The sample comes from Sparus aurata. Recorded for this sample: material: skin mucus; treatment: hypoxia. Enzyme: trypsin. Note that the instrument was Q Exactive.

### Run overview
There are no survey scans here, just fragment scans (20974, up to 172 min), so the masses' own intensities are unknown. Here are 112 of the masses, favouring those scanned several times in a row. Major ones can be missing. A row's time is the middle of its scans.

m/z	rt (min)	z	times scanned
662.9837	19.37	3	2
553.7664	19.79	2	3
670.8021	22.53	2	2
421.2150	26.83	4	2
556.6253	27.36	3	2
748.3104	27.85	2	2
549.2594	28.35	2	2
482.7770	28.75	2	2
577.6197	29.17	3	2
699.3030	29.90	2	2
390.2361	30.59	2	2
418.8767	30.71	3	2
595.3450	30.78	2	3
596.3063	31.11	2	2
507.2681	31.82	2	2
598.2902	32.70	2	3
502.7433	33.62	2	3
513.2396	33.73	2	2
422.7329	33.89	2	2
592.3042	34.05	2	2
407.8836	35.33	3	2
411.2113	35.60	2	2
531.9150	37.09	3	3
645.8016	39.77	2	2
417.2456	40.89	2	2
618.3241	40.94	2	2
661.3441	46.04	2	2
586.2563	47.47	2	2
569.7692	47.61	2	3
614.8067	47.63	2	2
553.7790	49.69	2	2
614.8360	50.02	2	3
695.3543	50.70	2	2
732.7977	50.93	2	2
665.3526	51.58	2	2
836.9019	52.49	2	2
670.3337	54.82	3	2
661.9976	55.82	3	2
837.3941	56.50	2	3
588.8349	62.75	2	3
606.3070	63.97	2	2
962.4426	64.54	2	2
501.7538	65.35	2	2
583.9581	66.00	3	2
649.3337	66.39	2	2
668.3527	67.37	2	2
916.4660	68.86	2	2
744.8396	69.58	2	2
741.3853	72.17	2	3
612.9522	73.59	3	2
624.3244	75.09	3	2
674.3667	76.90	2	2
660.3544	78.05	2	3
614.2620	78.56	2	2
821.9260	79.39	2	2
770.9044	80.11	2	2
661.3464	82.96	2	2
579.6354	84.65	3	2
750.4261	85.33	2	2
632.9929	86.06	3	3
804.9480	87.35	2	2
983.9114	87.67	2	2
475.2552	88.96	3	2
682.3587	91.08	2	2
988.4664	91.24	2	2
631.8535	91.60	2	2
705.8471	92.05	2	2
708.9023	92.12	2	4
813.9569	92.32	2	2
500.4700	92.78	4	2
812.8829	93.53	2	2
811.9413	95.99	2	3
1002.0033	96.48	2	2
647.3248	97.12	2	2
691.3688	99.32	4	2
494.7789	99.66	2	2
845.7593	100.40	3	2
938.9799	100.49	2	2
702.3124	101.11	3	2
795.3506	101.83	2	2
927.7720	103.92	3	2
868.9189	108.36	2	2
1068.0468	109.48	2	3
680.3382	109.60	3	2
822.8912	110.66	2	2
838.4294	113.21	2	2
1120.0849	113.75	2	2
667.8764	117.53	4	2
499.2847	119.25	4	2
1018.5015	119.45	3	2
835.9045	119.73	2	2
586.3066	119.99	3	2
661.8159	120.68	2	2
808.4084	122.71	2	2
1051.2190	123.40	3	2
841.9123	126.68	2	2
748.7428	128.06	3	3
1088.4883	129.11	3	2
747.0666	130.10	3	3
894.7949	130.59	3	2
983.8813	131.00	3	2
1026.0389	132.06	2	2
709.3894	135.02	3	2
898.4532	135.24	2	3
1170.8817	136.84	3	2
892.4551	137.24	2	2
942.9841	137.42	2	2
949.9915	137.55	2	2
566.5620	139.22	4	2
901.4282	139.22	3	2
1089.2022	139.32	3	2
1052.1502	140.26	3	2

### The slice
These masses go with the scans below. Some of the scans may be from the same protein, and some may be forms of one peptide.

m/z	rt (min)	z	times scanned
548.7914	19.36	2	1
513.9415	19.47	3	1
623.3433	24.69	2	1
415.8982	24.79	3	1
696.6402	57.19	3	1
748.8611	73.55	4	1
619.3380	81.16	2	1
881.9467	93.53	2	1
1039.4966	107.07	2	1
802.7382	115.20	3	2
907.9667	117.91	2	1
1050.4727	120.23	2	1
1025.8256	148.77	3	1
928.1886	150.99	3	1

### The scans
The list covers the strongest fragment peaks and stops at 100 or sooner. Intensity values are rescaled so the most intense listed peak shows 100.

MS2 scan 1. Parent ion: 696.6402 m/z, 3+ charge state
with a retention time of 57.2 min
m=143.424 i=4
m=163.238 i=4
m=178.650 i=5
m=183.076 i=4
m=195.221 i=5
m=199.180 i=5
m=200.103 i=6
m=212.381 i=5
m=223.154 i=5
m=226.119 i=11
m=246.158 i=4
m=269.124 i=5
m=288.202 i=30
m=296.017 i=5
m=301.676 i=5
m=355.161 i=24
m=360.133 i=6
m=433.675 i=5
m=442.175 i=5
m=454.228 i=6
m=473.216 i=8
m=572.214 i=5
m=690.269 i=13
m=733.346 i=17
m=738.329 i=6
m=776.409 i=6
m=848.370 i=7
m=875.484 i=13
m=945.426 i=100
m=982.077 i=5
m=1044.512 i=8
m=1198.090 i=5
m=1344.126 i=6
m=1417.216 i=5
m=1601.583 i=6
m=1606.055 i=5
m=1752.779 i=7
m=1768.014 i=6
Putative IDs:
#1 AQC(cam)LGC(cam)PQEVPDNSEDLR (confidence 0.99)
From: Cystatin kininogen-type domain-containing protein (kng1, A0A671TP38)
Fragment annotation: y8 = 945.43; y2 = 288.20; int(PQE) = 355.16; y6 = 733.35; b6 = 690.27; int(PQ) = 226.12; b4 = 473.22; y7 = 848.37; b2 = 200.10; b3 = 360.13; int(PQEV) = 454.23; b2-NH3 = 183.08

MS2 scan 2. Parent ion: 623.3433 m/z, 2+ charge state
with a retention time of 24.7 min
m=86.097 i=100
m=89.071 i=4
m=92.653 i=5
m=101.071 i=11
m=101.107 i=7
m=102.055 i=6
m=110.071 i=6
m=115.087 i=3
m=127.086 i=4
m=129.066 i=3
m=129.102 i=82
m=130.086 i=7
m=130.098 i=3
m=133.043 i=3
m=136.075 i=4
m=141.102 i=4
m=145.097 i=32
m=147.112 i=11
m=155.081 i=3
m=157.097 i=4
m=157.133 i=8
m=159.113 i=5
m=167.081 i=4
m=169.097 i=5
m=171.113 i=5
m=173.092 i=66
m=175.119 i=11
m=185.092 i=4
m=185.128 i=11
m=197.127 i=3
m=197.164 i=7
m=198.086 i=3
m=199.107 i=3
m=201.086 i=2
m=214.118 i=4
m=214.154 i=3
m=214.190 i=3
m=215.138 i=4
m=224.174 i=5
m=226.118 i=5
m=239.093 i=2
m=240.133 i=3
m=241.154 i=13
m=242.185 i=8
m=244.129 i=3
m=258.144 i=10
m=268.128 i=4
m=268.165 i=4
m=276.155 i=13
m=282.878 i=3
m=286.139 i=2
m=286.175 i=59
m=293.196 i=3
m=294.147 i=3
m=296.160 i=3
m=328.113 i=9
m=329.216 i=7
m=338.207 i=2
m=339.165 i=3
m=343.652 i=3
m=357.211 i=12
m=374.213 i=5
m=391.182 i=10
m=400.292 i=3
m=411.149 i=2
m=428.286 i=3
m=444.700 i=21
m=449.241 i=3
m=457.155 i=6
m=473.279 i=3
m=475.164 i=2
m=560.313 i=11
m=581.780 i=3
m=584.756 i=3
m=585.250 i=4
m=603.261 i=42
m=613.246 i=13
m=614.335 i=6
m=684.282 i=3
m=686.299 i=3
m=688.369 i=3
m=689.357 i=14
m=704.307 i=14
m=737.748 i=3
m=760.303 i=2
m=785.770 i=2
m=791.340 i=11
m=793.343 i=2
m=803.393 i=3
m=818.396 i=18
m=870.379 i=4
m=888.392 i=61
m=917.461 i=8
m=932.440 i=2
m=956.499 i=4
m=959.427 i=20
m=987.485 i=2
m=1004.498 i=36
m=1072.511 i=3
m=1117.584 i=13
Putative IDs:
#1 KLSVEESVAQR (confidence 0.99)
From: Epiplakin 1 (EPPK1, A0A671YTV0)
Fragment annotation: immonium L/I = 86.10; y9 = 1004.50; y7 = 818.40; y6 = 689.36; y10 = 1117.58; immonium Q = 101.07; y1 = 175.12; y5 = 560.31; int(SVA) = 258.14; y8 = 917.46; b2 = 242.19; a1 = 101.11; b3 = 329.22; immonium E = 102.06; precursor-H2O(2+) = 614.34; y3 = 374.21; b2-H2O = 224.17; b4 = 428.29; y4 = 473.28; a2 = 214.19; a4 = 400.29; int(SVA-H2O) = 240.13
Probably co-isolated: TAIAPSTPDDEK [z=2] - y1 = 147.11; b2 = 173.09; y2 = 276.16; b3 = 286.18; b4 = 357.21; y3 = 391.18; y5 = 603.26; y6 = 704.31; y7 = 791.34; y8 = 888.39; y9 = 959.43; y10 = 1072.51

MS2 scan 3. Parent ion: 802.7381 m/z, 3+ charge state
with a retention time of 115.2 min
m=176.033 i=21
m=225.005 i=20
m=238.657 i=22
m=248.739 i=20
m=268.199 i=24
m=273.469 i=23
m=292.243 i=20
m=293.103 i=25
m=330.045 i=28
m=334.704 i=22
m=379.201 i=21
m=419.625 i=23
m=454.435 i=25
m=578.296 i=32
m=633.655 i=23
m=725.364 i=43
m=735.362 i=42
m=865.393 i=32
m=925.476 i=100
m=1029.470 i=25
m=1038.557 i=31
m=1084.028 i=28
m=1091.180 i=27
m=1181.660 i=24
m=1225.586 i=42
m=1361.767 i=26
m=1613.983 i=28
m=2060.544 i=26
Putative IDs:
#1 AVTGYKDPYTGNTISLFQAMTK (confidence 0.90)
From: Epiplakin 1 (EPPK1, A0A671YTV0)
Fragment annotation: y8 = 925.48; y6 = 725.36; b7 = 735.36; y5 = 578.30; y9 = 1038.56; y3 = 379.20

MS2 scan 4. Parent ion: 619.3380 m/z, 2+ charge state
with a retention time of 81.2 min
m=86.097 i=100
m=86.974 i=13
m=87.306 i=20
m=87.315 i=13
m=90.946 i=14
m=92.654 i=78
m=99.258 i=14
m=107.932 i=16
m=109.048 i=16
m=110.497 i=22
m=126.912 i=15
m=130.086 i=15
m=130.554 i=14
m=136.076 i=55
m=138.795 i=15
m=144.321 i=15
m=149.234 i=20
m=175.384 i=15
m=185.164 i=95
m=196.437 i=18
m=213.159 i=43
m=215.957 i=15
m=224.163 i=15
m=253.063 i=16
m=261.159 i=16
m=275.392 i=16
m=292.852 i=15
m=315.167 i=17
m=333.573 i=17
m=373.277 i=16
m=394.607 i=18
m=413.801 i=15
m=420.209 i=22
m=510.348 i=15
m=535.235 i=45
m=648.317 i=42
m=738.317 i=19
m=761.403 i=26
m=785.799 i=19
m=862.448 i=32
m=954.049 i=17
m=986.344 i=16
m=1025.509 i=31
Putative IDs:
#1 VLYTLLDSEGK (confidence 0.99)
From: Receptor-interacting serine/threonine-protein kinase 3-like (LOC115586810, A0A671YB67)
Fragment annotation: immonium L/I = 86.10; a2 = 185.16; immonium Y = 136.08; y5 = 535.24; b2 = 213.16; y6 = 648.32; y8 = 862.45; y9 = 1025.51; y7 = 761.40; y4 = 420.21; y3-H2O = 315.17; y1-NH3 = 130.09

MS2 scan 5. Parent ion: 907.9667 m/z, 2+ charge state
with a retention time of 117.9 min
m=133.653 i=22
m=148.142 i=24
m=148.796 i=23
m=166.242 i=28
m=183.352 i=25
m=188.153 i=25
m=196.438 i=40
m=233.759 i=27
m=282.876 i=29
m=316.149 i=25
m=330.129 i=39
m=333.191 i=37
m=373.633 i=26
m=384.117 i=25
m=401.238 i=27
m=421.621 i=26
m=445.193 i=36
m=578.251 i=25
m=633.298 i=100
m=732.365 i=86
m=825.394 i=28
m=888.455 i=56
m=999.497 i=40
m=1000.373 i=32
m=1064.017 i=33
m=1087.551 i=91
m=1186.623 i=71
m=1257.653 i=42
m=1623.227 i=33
Putative IDs:
#1 LSVEEAVAQGVVGNEWK (confidence 0.90)
From: Epiplakin 1 (EPPK1, A0A671YTV0)
Fragment annotation: y5 = 633.30; y10 = 1087.55; y6 = 732.37; y11 = 1186.62; y8 = 888.46; y12 = 1257.65; int(EEA) = 330.13; y2 = 333.19; int(SVEE) = 445.19; int(SVE) = 316.15

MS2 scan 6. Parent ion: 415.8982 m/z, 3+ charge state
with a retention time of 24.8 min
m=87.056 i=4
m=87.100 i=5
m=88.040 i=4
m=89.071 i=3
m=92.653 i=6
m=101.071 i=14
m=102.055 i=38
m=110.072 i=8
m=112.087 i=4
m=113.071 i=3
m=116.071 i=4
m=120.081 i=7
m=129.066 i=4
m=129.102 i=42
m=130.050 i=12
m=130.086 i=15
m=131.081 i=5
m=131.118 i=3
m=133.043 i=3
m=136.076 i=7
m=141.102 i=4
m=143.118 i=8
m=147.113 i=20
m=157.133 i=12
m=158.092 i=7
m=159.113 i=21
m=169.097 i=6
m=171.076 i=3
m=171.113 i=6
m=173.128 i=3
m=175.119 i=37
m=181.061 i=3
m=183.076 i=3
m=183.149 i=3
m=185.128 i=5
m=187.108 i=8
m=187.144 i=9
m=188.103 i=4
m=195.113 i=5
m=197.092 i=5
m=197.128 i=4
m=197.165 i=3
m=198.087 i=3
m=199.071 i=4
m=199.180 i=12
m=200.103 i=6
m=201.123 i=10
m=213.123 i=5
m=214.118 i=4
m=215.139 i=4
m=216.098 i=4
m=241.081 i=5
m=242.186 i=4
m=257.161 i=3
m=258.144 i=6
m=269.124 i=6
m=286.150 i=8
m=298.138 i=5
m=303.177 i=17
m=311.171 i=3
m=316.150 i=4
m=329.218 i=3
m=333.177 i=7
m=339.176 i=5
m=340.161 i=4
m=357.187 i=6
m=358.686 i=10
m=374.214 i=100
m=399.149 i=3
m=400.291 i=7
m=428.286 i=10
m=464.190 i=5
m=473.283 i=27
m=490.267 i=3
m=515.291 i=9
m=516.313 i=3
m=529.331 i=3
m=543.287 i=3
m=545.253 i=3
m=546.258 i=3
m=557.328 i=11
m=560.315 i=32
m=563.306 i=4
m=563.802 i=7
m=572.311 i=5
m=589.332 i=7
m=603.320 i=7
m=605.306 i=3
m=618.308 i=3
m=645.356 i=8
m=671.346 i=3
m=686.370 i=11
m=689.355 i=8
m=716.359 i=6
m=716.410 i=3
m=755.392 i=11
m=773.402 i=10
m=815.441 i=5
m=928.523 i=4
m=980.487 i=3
The same neutral mass as scan 2, at another charge and at about the same time. Shared peaks include that scan's b2, b3, b4, y1, y3, y4, y5 and y6.
Putative IDs:
#1 KLSVEESVAQR (confidence 0.99)
From: Epiplakin 1 (EPPK1, A0A671YTV0)
Fragment annotation: y3 = 374.21; immonium E = 102.06; y1 = 175.12; y5 = 560.32; y4 = 473.28; y2 = 303.18; immonium Q = 101.07; b5 = 557.33; b7-H2O = 755.39; b6 = 686.37; b7 = 773.40; b4 = 428.29; y2-NH3 = 286.15; y6 = 689.36; a4 = 400.29; y1-NH3 = 158.09; y3-NH3 = 357.19; int(SVA) = 258.14; int(SVE-H2O) = 298.14; int(SVE) = 316.15; b2 = 242.19; immonium R-NH3 = 112.09; y6-H2O = 671.35; y5-NH3 = 543.29; b3 = 329.22; a5 = 529.33

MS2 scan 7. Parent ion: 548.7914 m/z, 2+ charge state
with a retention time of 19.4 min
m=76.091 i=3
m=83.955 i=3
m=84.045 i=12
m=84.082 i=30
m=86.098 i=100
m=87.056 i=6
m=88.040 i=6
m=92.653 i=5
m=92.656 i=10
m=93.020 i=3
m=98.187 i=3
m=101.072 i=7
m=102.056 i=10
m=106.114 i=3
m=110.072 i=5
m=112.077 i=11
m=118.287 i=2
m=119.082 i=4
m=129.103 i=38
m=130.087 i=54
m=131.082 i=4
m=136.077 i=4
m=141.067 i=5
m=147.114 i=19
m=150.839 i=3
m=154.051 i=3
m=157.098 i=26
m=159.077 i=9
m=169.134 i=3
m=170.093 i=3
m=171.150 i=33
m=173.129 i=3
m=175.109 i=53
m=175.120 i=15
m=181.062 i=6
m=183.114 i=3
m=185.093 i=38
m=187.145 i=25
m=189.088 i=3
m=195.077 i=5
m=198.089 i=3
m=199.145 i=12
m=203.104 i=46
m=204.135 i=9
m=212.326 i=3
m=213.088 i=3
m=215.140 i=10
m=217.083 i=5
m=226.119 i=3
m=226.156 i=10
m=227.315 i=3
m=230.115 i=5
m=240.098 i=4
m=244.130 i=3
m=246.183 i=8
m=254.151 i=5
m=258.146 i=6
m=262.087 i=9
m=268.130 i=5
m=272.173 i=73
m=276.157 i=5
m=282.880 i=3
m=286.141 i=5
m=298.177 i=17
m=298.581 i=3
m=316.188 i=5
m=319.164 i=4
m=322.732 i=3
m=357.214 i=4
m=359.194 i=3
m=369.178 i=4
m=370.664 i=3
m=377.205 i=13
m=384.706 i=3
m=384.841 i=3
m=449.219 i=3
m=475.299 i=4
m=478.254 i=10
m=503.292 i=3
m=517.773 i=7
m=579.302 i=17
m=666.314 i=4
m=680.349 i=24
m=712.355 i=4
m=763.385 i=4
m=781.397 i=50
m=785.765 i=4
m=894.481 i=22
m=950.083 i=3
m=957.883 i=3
Putative IDs:
#1 TTITTTTTEK (confidence 0.99)
From: Epiplakin 1 (EPPK1, A0A671YTV0)
Fragment annotation: immonium L/I = 86.10; y1-NH3 = 130.09; a2 = 175.11; y7 = 781.40; b2 = 203.10; b2-H2O = 185.09; y1-H2O = 129.10; immonium K-NH3 = 84.08; int(TI-CO) = 187.15; y6 = 680.35; y8 = 894.48; y1 = 147.11; y5 = 579.30; b3-H2O = 298.18; y3 = 377.21; immonium E-H2O = 84.05; y4 = 478.25; immonium E = 102.06; int(TI) = 215.14; y2-H2O = 258.15; y2 = 276.16; b3 = 316.19; y7-H2O = 763.39; y3-H2O = 359.19

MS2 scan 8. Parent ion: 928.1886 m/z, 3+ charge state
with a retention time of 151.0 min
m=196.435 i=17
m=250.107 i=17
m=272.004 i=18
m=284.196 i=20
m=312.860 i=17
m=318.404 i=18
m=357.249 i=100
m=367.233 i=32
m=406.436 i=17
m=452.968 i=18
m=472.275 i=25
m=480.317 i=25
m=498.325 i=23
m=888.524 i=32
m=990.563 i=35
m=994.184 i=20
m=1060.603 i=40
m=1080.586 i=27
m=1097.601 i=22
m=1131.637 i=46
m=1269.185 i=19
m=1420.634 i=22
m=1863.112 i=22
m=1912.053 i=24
Putative IDs:
#1 IGILTPGTALC(cam)LLEAQAATGFIVDPLK (confidence 0.90)
From: Epiplakin 1 (EPPK1, A0A671YTV0)
Fragment annotation: y3 = 357.25; y11 = 1131.64; y10 = 1060.60; y8 = 888.52; y4 = 472.28; b5-H2O = 480.32; b5 = 498.33; b11 = 1097.60; b3 = 284.20

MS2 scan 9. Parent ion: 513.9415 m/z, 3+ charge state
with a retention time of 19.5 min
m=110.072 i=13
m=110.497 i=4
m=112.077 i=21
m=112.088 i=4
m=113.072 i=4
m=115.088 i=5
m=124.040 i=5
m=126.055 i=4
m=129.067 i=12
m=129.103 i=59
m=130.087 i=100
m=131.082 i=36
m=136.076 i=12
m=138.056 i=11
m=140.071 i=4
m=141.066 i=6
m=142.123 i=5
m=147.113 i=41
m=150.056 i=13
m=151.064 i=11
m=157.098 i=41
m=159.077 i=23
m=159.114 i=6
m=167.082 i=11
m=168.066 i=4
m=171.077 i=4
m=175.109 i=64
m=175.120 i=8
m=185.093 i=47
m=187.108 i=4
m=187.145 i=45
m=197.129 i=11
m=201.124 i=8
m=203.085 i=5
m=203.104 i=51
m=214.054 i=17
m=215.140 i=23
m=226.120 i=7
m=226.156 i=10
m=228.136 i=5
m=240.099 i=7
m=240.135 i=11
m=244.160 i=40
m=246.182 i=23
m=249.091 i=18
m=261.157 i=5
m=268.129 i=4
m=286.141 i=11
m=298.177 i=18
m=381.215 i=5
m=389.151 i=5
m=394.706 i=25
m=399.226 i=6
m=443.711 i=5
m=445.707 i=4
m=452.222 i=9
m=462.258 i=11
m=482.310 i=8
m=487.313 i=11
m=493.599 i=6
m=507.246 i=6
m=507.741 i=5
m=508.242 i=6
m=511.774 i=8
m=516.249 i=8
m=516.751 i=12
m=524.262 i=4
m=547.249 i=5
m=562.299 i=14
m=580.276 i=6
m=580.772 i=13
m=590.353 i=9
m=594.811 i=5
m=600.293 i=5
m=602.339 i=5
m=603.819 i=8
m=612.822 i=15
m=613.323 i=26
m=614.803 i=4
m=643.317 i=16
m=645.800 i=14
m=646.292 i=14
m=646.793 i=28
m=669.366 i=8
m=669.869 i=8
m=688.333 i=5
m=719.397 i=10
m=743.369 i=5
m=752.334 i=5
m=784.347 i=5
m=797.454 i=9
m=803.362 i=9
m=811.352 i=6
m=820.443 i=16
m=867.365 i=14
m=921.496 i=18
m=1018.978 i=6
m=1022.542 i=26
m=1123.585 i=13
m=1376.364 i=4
Against scan 7, the neutral mass is about 443.23 Da heavier. The peaks in common include scan 7's b2 and y1. Shifted by that mass: that scan's y2 to 719.40 (y6 here), y3 to 820.44 (y7 here), y4 to 921.50 (y8 here), y5 to 1022.54 (y9 here), y6 to 1123.59 (y10 here).
Putative IDs:
#1 TTITTTTTEKSEVK (confidence 0.99)
From: Epiplakin 1 (EPPK1, A0A671YTV0)
Fragment annotation: y1-NH3 = 130.09; a2 = 175.11; y1-H2O = 129.10; b2 = 203.10; b2-H2O = 185.09; y1 = 147.11; y9 = 1022.54; y2 = 246.18; y8 = 921.50; b3-H2O = 298.18; y7 = 820.44; y11(2+) = 612.82; y10(2+) = 562.30; y10 = 1123.59; y4 = 462.26; y6 = 719.40; y5 = 590.35; y9(2+) = 511.77; y12(2+) iso1 = 669.87; y12(2+) = 669.37; y11-H2O(2+) = 603.82; b4-H2O = 399.23

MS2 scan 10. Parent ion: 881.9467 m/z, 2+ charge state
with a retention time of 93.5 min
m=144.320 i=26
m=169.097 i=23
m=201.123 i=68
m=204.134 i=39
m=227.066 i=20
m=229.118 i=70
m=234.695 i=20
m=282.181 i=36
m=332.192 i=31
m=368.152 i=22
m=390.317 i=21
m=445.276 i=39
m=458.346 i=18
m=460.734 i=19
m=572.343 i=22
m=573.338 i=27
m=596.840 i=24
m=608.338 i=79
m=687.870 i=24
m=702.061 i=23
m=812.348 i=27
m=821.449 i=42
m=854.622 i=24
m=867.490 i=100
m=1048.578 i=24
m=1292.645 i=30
Putative IDs:
#1 EVIEDENINVYLQGK (confidence 0.99)
From: Epiplakin 1 (EPPK1, A0A671YTV0)
Fragment annotation: y5 = 608.34; b2 = 229.12; a2 = 201.12; y7 = 821.45; y2 = 204.13; y4 = 445.28; y3 = 332.19; y11 = 1292.65; y9 = 1048.58

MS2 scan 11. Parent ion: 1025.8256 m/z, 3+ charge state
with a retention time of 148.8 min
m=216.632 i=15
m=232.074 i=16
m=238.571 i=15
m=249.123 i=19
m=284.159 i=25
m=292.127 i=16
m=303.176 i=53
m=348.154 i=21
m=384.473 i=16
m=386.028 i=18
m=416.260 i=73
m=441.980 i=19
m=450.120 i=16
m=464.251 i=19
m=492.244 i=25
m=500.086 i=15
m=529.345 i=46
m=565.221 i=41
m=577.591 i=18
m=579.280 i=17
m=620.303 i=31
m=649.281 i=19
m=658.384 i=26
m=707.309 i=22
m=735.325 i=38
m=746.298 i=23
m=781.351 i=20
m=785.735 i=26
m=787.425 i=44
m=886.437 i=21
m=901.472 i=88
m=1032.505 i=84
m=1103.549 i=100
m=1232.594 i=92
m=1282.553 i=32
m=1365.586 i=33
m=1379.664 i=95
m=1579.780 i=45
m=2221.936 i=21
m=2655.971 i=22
Putative IDs:
#1 AVTGYQDPYTDATISLFEAMNEELIQR (confidence 0.99)
From: Epiplakin 1 (EPPK1, A0A671YTV0)
Fragment annotation: y9 = 1103.55; y11 = 1379.66; y10 = 1232.59; y7 = 901.47; y8 = 1032.51; y3 = 416.26; y2 = 303.18; y4 = 529.35; y13 = 1579.78; y6 = 787.43; b7 = 735.33; b13-H2O = 1365.59; b12 = 1282.55; b6 = 620.30; y5 = 658.38; b5 = 492.24; int(FEA) = 348.15; int(PYTDAT) = 649.28; a5 = 464.25; int(YQ) = 292.13

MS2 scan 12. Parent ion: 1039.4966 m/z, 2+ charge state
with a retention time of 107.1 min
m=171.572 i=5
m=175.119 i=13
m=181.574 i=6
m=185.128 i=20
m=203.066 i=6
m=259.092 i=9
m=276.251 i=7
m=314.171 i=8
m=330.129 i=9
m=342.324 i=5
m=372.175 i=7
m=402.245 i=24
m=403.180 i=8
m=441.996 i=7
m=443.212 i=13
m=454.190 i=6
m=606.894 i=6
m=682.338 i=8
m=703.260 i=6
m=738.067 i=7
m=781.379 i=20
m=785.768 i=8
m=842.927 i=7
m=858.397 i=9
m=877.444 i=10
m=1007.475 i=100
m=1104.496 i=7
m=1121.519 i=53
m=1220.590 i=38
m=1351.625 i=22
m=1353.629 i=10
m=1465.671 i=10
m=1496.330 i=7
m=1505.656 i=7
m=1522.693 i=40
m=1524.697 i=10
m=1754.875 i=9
Putative IDs:
#1 IAEELGNMVNPETYDNIR (confidence 0.99)
From: Receptor-interacting serine/threonine-protein kinase 3-like (LOC115586810, A0A671YB67)
Fragment annotation: y8 = 1007.48; y9 = 1121.52; y13 = 1522.69; y10 = 1220.59; y3 = 402.25; y11 = 1351.63; b2 = 185.13; y6 = 781.38; b4 = 443.21; y1 = 175.12; y12 = 1465.67; b8 = 858.40; int(EE) = 259.09; int(AEE) = 330.13; b3 = 314.17; y9-NH3 = 1104.50; int(EEL) = 372.18; y13-NH3 = 1505.66

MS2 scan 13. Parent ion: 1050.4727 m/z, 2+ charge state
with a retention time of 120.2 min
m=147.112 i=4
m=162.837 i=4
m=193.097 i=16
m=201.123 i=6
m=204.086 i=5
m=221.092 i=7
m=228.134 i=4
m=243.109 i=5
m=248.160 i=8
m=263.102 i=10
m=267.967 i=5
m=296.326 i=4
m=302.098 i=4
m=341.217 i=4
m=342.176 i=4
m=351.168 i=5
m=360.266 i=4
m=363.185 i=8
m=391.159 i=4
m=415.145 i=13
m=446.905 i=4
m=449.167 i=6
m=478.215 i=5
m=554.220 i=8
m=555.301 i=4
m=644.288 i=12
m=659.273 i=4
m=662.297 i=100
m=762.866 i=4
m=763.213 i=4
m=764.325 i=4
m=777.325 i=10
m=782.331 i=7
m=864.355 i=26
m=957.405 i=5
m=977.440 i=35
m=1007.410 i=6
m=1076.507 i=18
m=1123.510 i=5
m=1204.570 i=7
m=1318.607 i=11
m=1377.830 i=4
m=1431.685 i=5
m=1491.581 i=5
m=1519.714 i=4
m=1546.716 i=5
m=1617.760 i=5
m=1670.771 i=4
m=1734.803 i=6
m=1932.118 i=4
Putative IDs:
#1 GYFDADLNQVLSDPSDDTK (confidence 0.99)
From: Epiplakin 1 (EPPK1, A0A671YTV0)
Fragment annotation: y6 = 662.30; y9 = 977.44; y8 = 864.36; y10 = 1076.51; a2 = 193.10; int(DPSD) = 415.15; y6-H2O = 644.29; y12 = 1318.61; y7 = 777.33; int(FD) = 263.10; y3 = 363.19; b5 = 554.22; y2 = 248.16; b2 = 221.09; y11 = 1204.57; b7 = 782.33; int(FDAD) = 449.17; int(LS) = 201.12; b9-NH3 = 1007.41; b10 = 1123.51; y15 = 1617.76; y13 = 1431.69; int(NQ) = 243.11; y14 = 1546.72; y4 = 478.22; y1 = 147.11; int(LN) = 228.13; int(DAD) = 302.10; b7-H2O = 764.33; int(NQV) = 342.18; int(QVL) = 341.22

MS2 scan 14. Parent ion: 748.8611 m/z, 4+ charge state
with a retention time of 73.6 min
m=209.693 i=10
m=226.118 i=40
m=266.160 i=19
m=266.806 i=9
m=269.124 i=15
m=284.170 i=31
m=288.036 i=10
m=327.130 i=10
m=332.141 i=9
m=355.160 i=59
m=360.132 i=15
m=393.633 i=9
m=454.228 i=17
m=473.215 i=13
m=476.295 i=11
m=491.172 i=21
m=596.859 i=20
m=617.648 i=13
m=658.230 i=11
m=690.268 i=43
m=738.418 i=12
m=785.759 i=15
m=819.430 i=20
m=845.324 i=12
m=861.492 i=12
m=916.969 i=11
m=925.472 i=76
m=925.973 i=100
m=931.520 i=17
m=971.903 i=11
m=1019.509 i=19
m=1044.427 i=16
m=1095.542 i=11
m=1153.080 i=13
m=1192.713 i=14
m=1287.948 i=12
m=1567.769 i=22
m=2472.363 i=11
Against scan 1, the neutral mass is about 904.52 Da heavier. The peaks in common include scan 1's b3, b4 and b6. Moved by the same mass: scan 1's y2 to 1192.71 (y11 here).
Putative IDs:
#1 AQC(cam)LGC(cam)PQEVPDNSEDLRGPLTASIHK (confidence 0.90)
From: Cystatin kininogen-type domain-containing protein (kng1, A0A671TP38)
Fragment annotation: y17(2+) iso1 = 925.97; y17(2+) = 925.47; int(PQE) = 355.16; b6 = 690.27; y2 = 284.17; int(C(cam)LGC(cam)) = 491.17; y15(2+) = 819.43; y11(2+) = 596.86; y2-H2O = 266.16; int(PQEV) = 454.23; b9 = 1044.43; b3 = 360.13; y11 = 1192.71; b4 = 473.22; int(PDNSED) = 658.23; int(PDN) = 327.13; a3 = 332.14

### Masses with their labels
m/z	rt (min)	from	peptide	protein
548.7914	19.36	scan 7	TTITTTTTEK	EPPK1
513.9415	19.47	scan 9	TTITTTTTEKSEVK	EPPK1
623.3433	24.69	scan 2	KLSVEESVAQR	EPPK1
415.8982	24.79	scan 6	KLSVEESVAQR	EPPK1
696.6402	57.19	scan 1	AQC(cam)LGC(cam)PQEVPDNSEDLR	kng1
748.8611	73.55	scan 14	AQC(cam)LGC(cam)PQEVPDNSEDLRGPLTASIHK	kng1
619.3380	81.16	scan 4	VLYTLLDSEGK	Receptor-interacting serine/threonine-protein kinase 3-like (A0A671YB67)
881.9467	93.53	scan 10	EVIEDENINVYLQGK	EPPK1
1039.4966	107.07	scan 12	IAEELGNMVNPETYDNIR	Receptor-interacting serine/threonine-protein kinase 3-like (A0A671YB67)
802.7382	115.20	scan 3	AVTGYKDPYTGNTISLFQAMTK	EPPK1
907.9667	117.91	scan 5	LSVEEAVAQGVVGNEWK	EPPK1
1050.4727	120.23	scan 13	GYFDADLNQVLSDPSDDTK	EPPK1
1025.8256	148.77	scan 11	AVTGYQDPYTDATISLFEAMNEELIQR	EPPK1
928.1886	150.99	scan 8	IGILTPGTALC(cam)LLEAQAATGFIVDPLK	EPPK1

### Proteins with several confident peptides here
- Scans 1 and 14: 2 peptides of Cystatin kininogen-type domain-containing protein (kng1, A0A671TP38). These scans cover residues 143-169 of its 380 residues.
- Scans 2, 3, 5, 6, 7, 8, 9, 10, 11 and 13: 9 peptides of Epiplakin 1 (EPPK1, A0A671YTV0). These scans cover residues 284-298, 646-672, 761-779, 1032-1058, 1331-1347, 1651-1661, 1677-1698 and 1862-1875 of its 3396 residues.
- Scans 4 and 12: 2 peptides of Receptor-interacting serine/threonine-protein kinase 3-like (LOC115586810, A0A671YB67). These scans cover residues 483-500 and 511-521 of its 545 residues.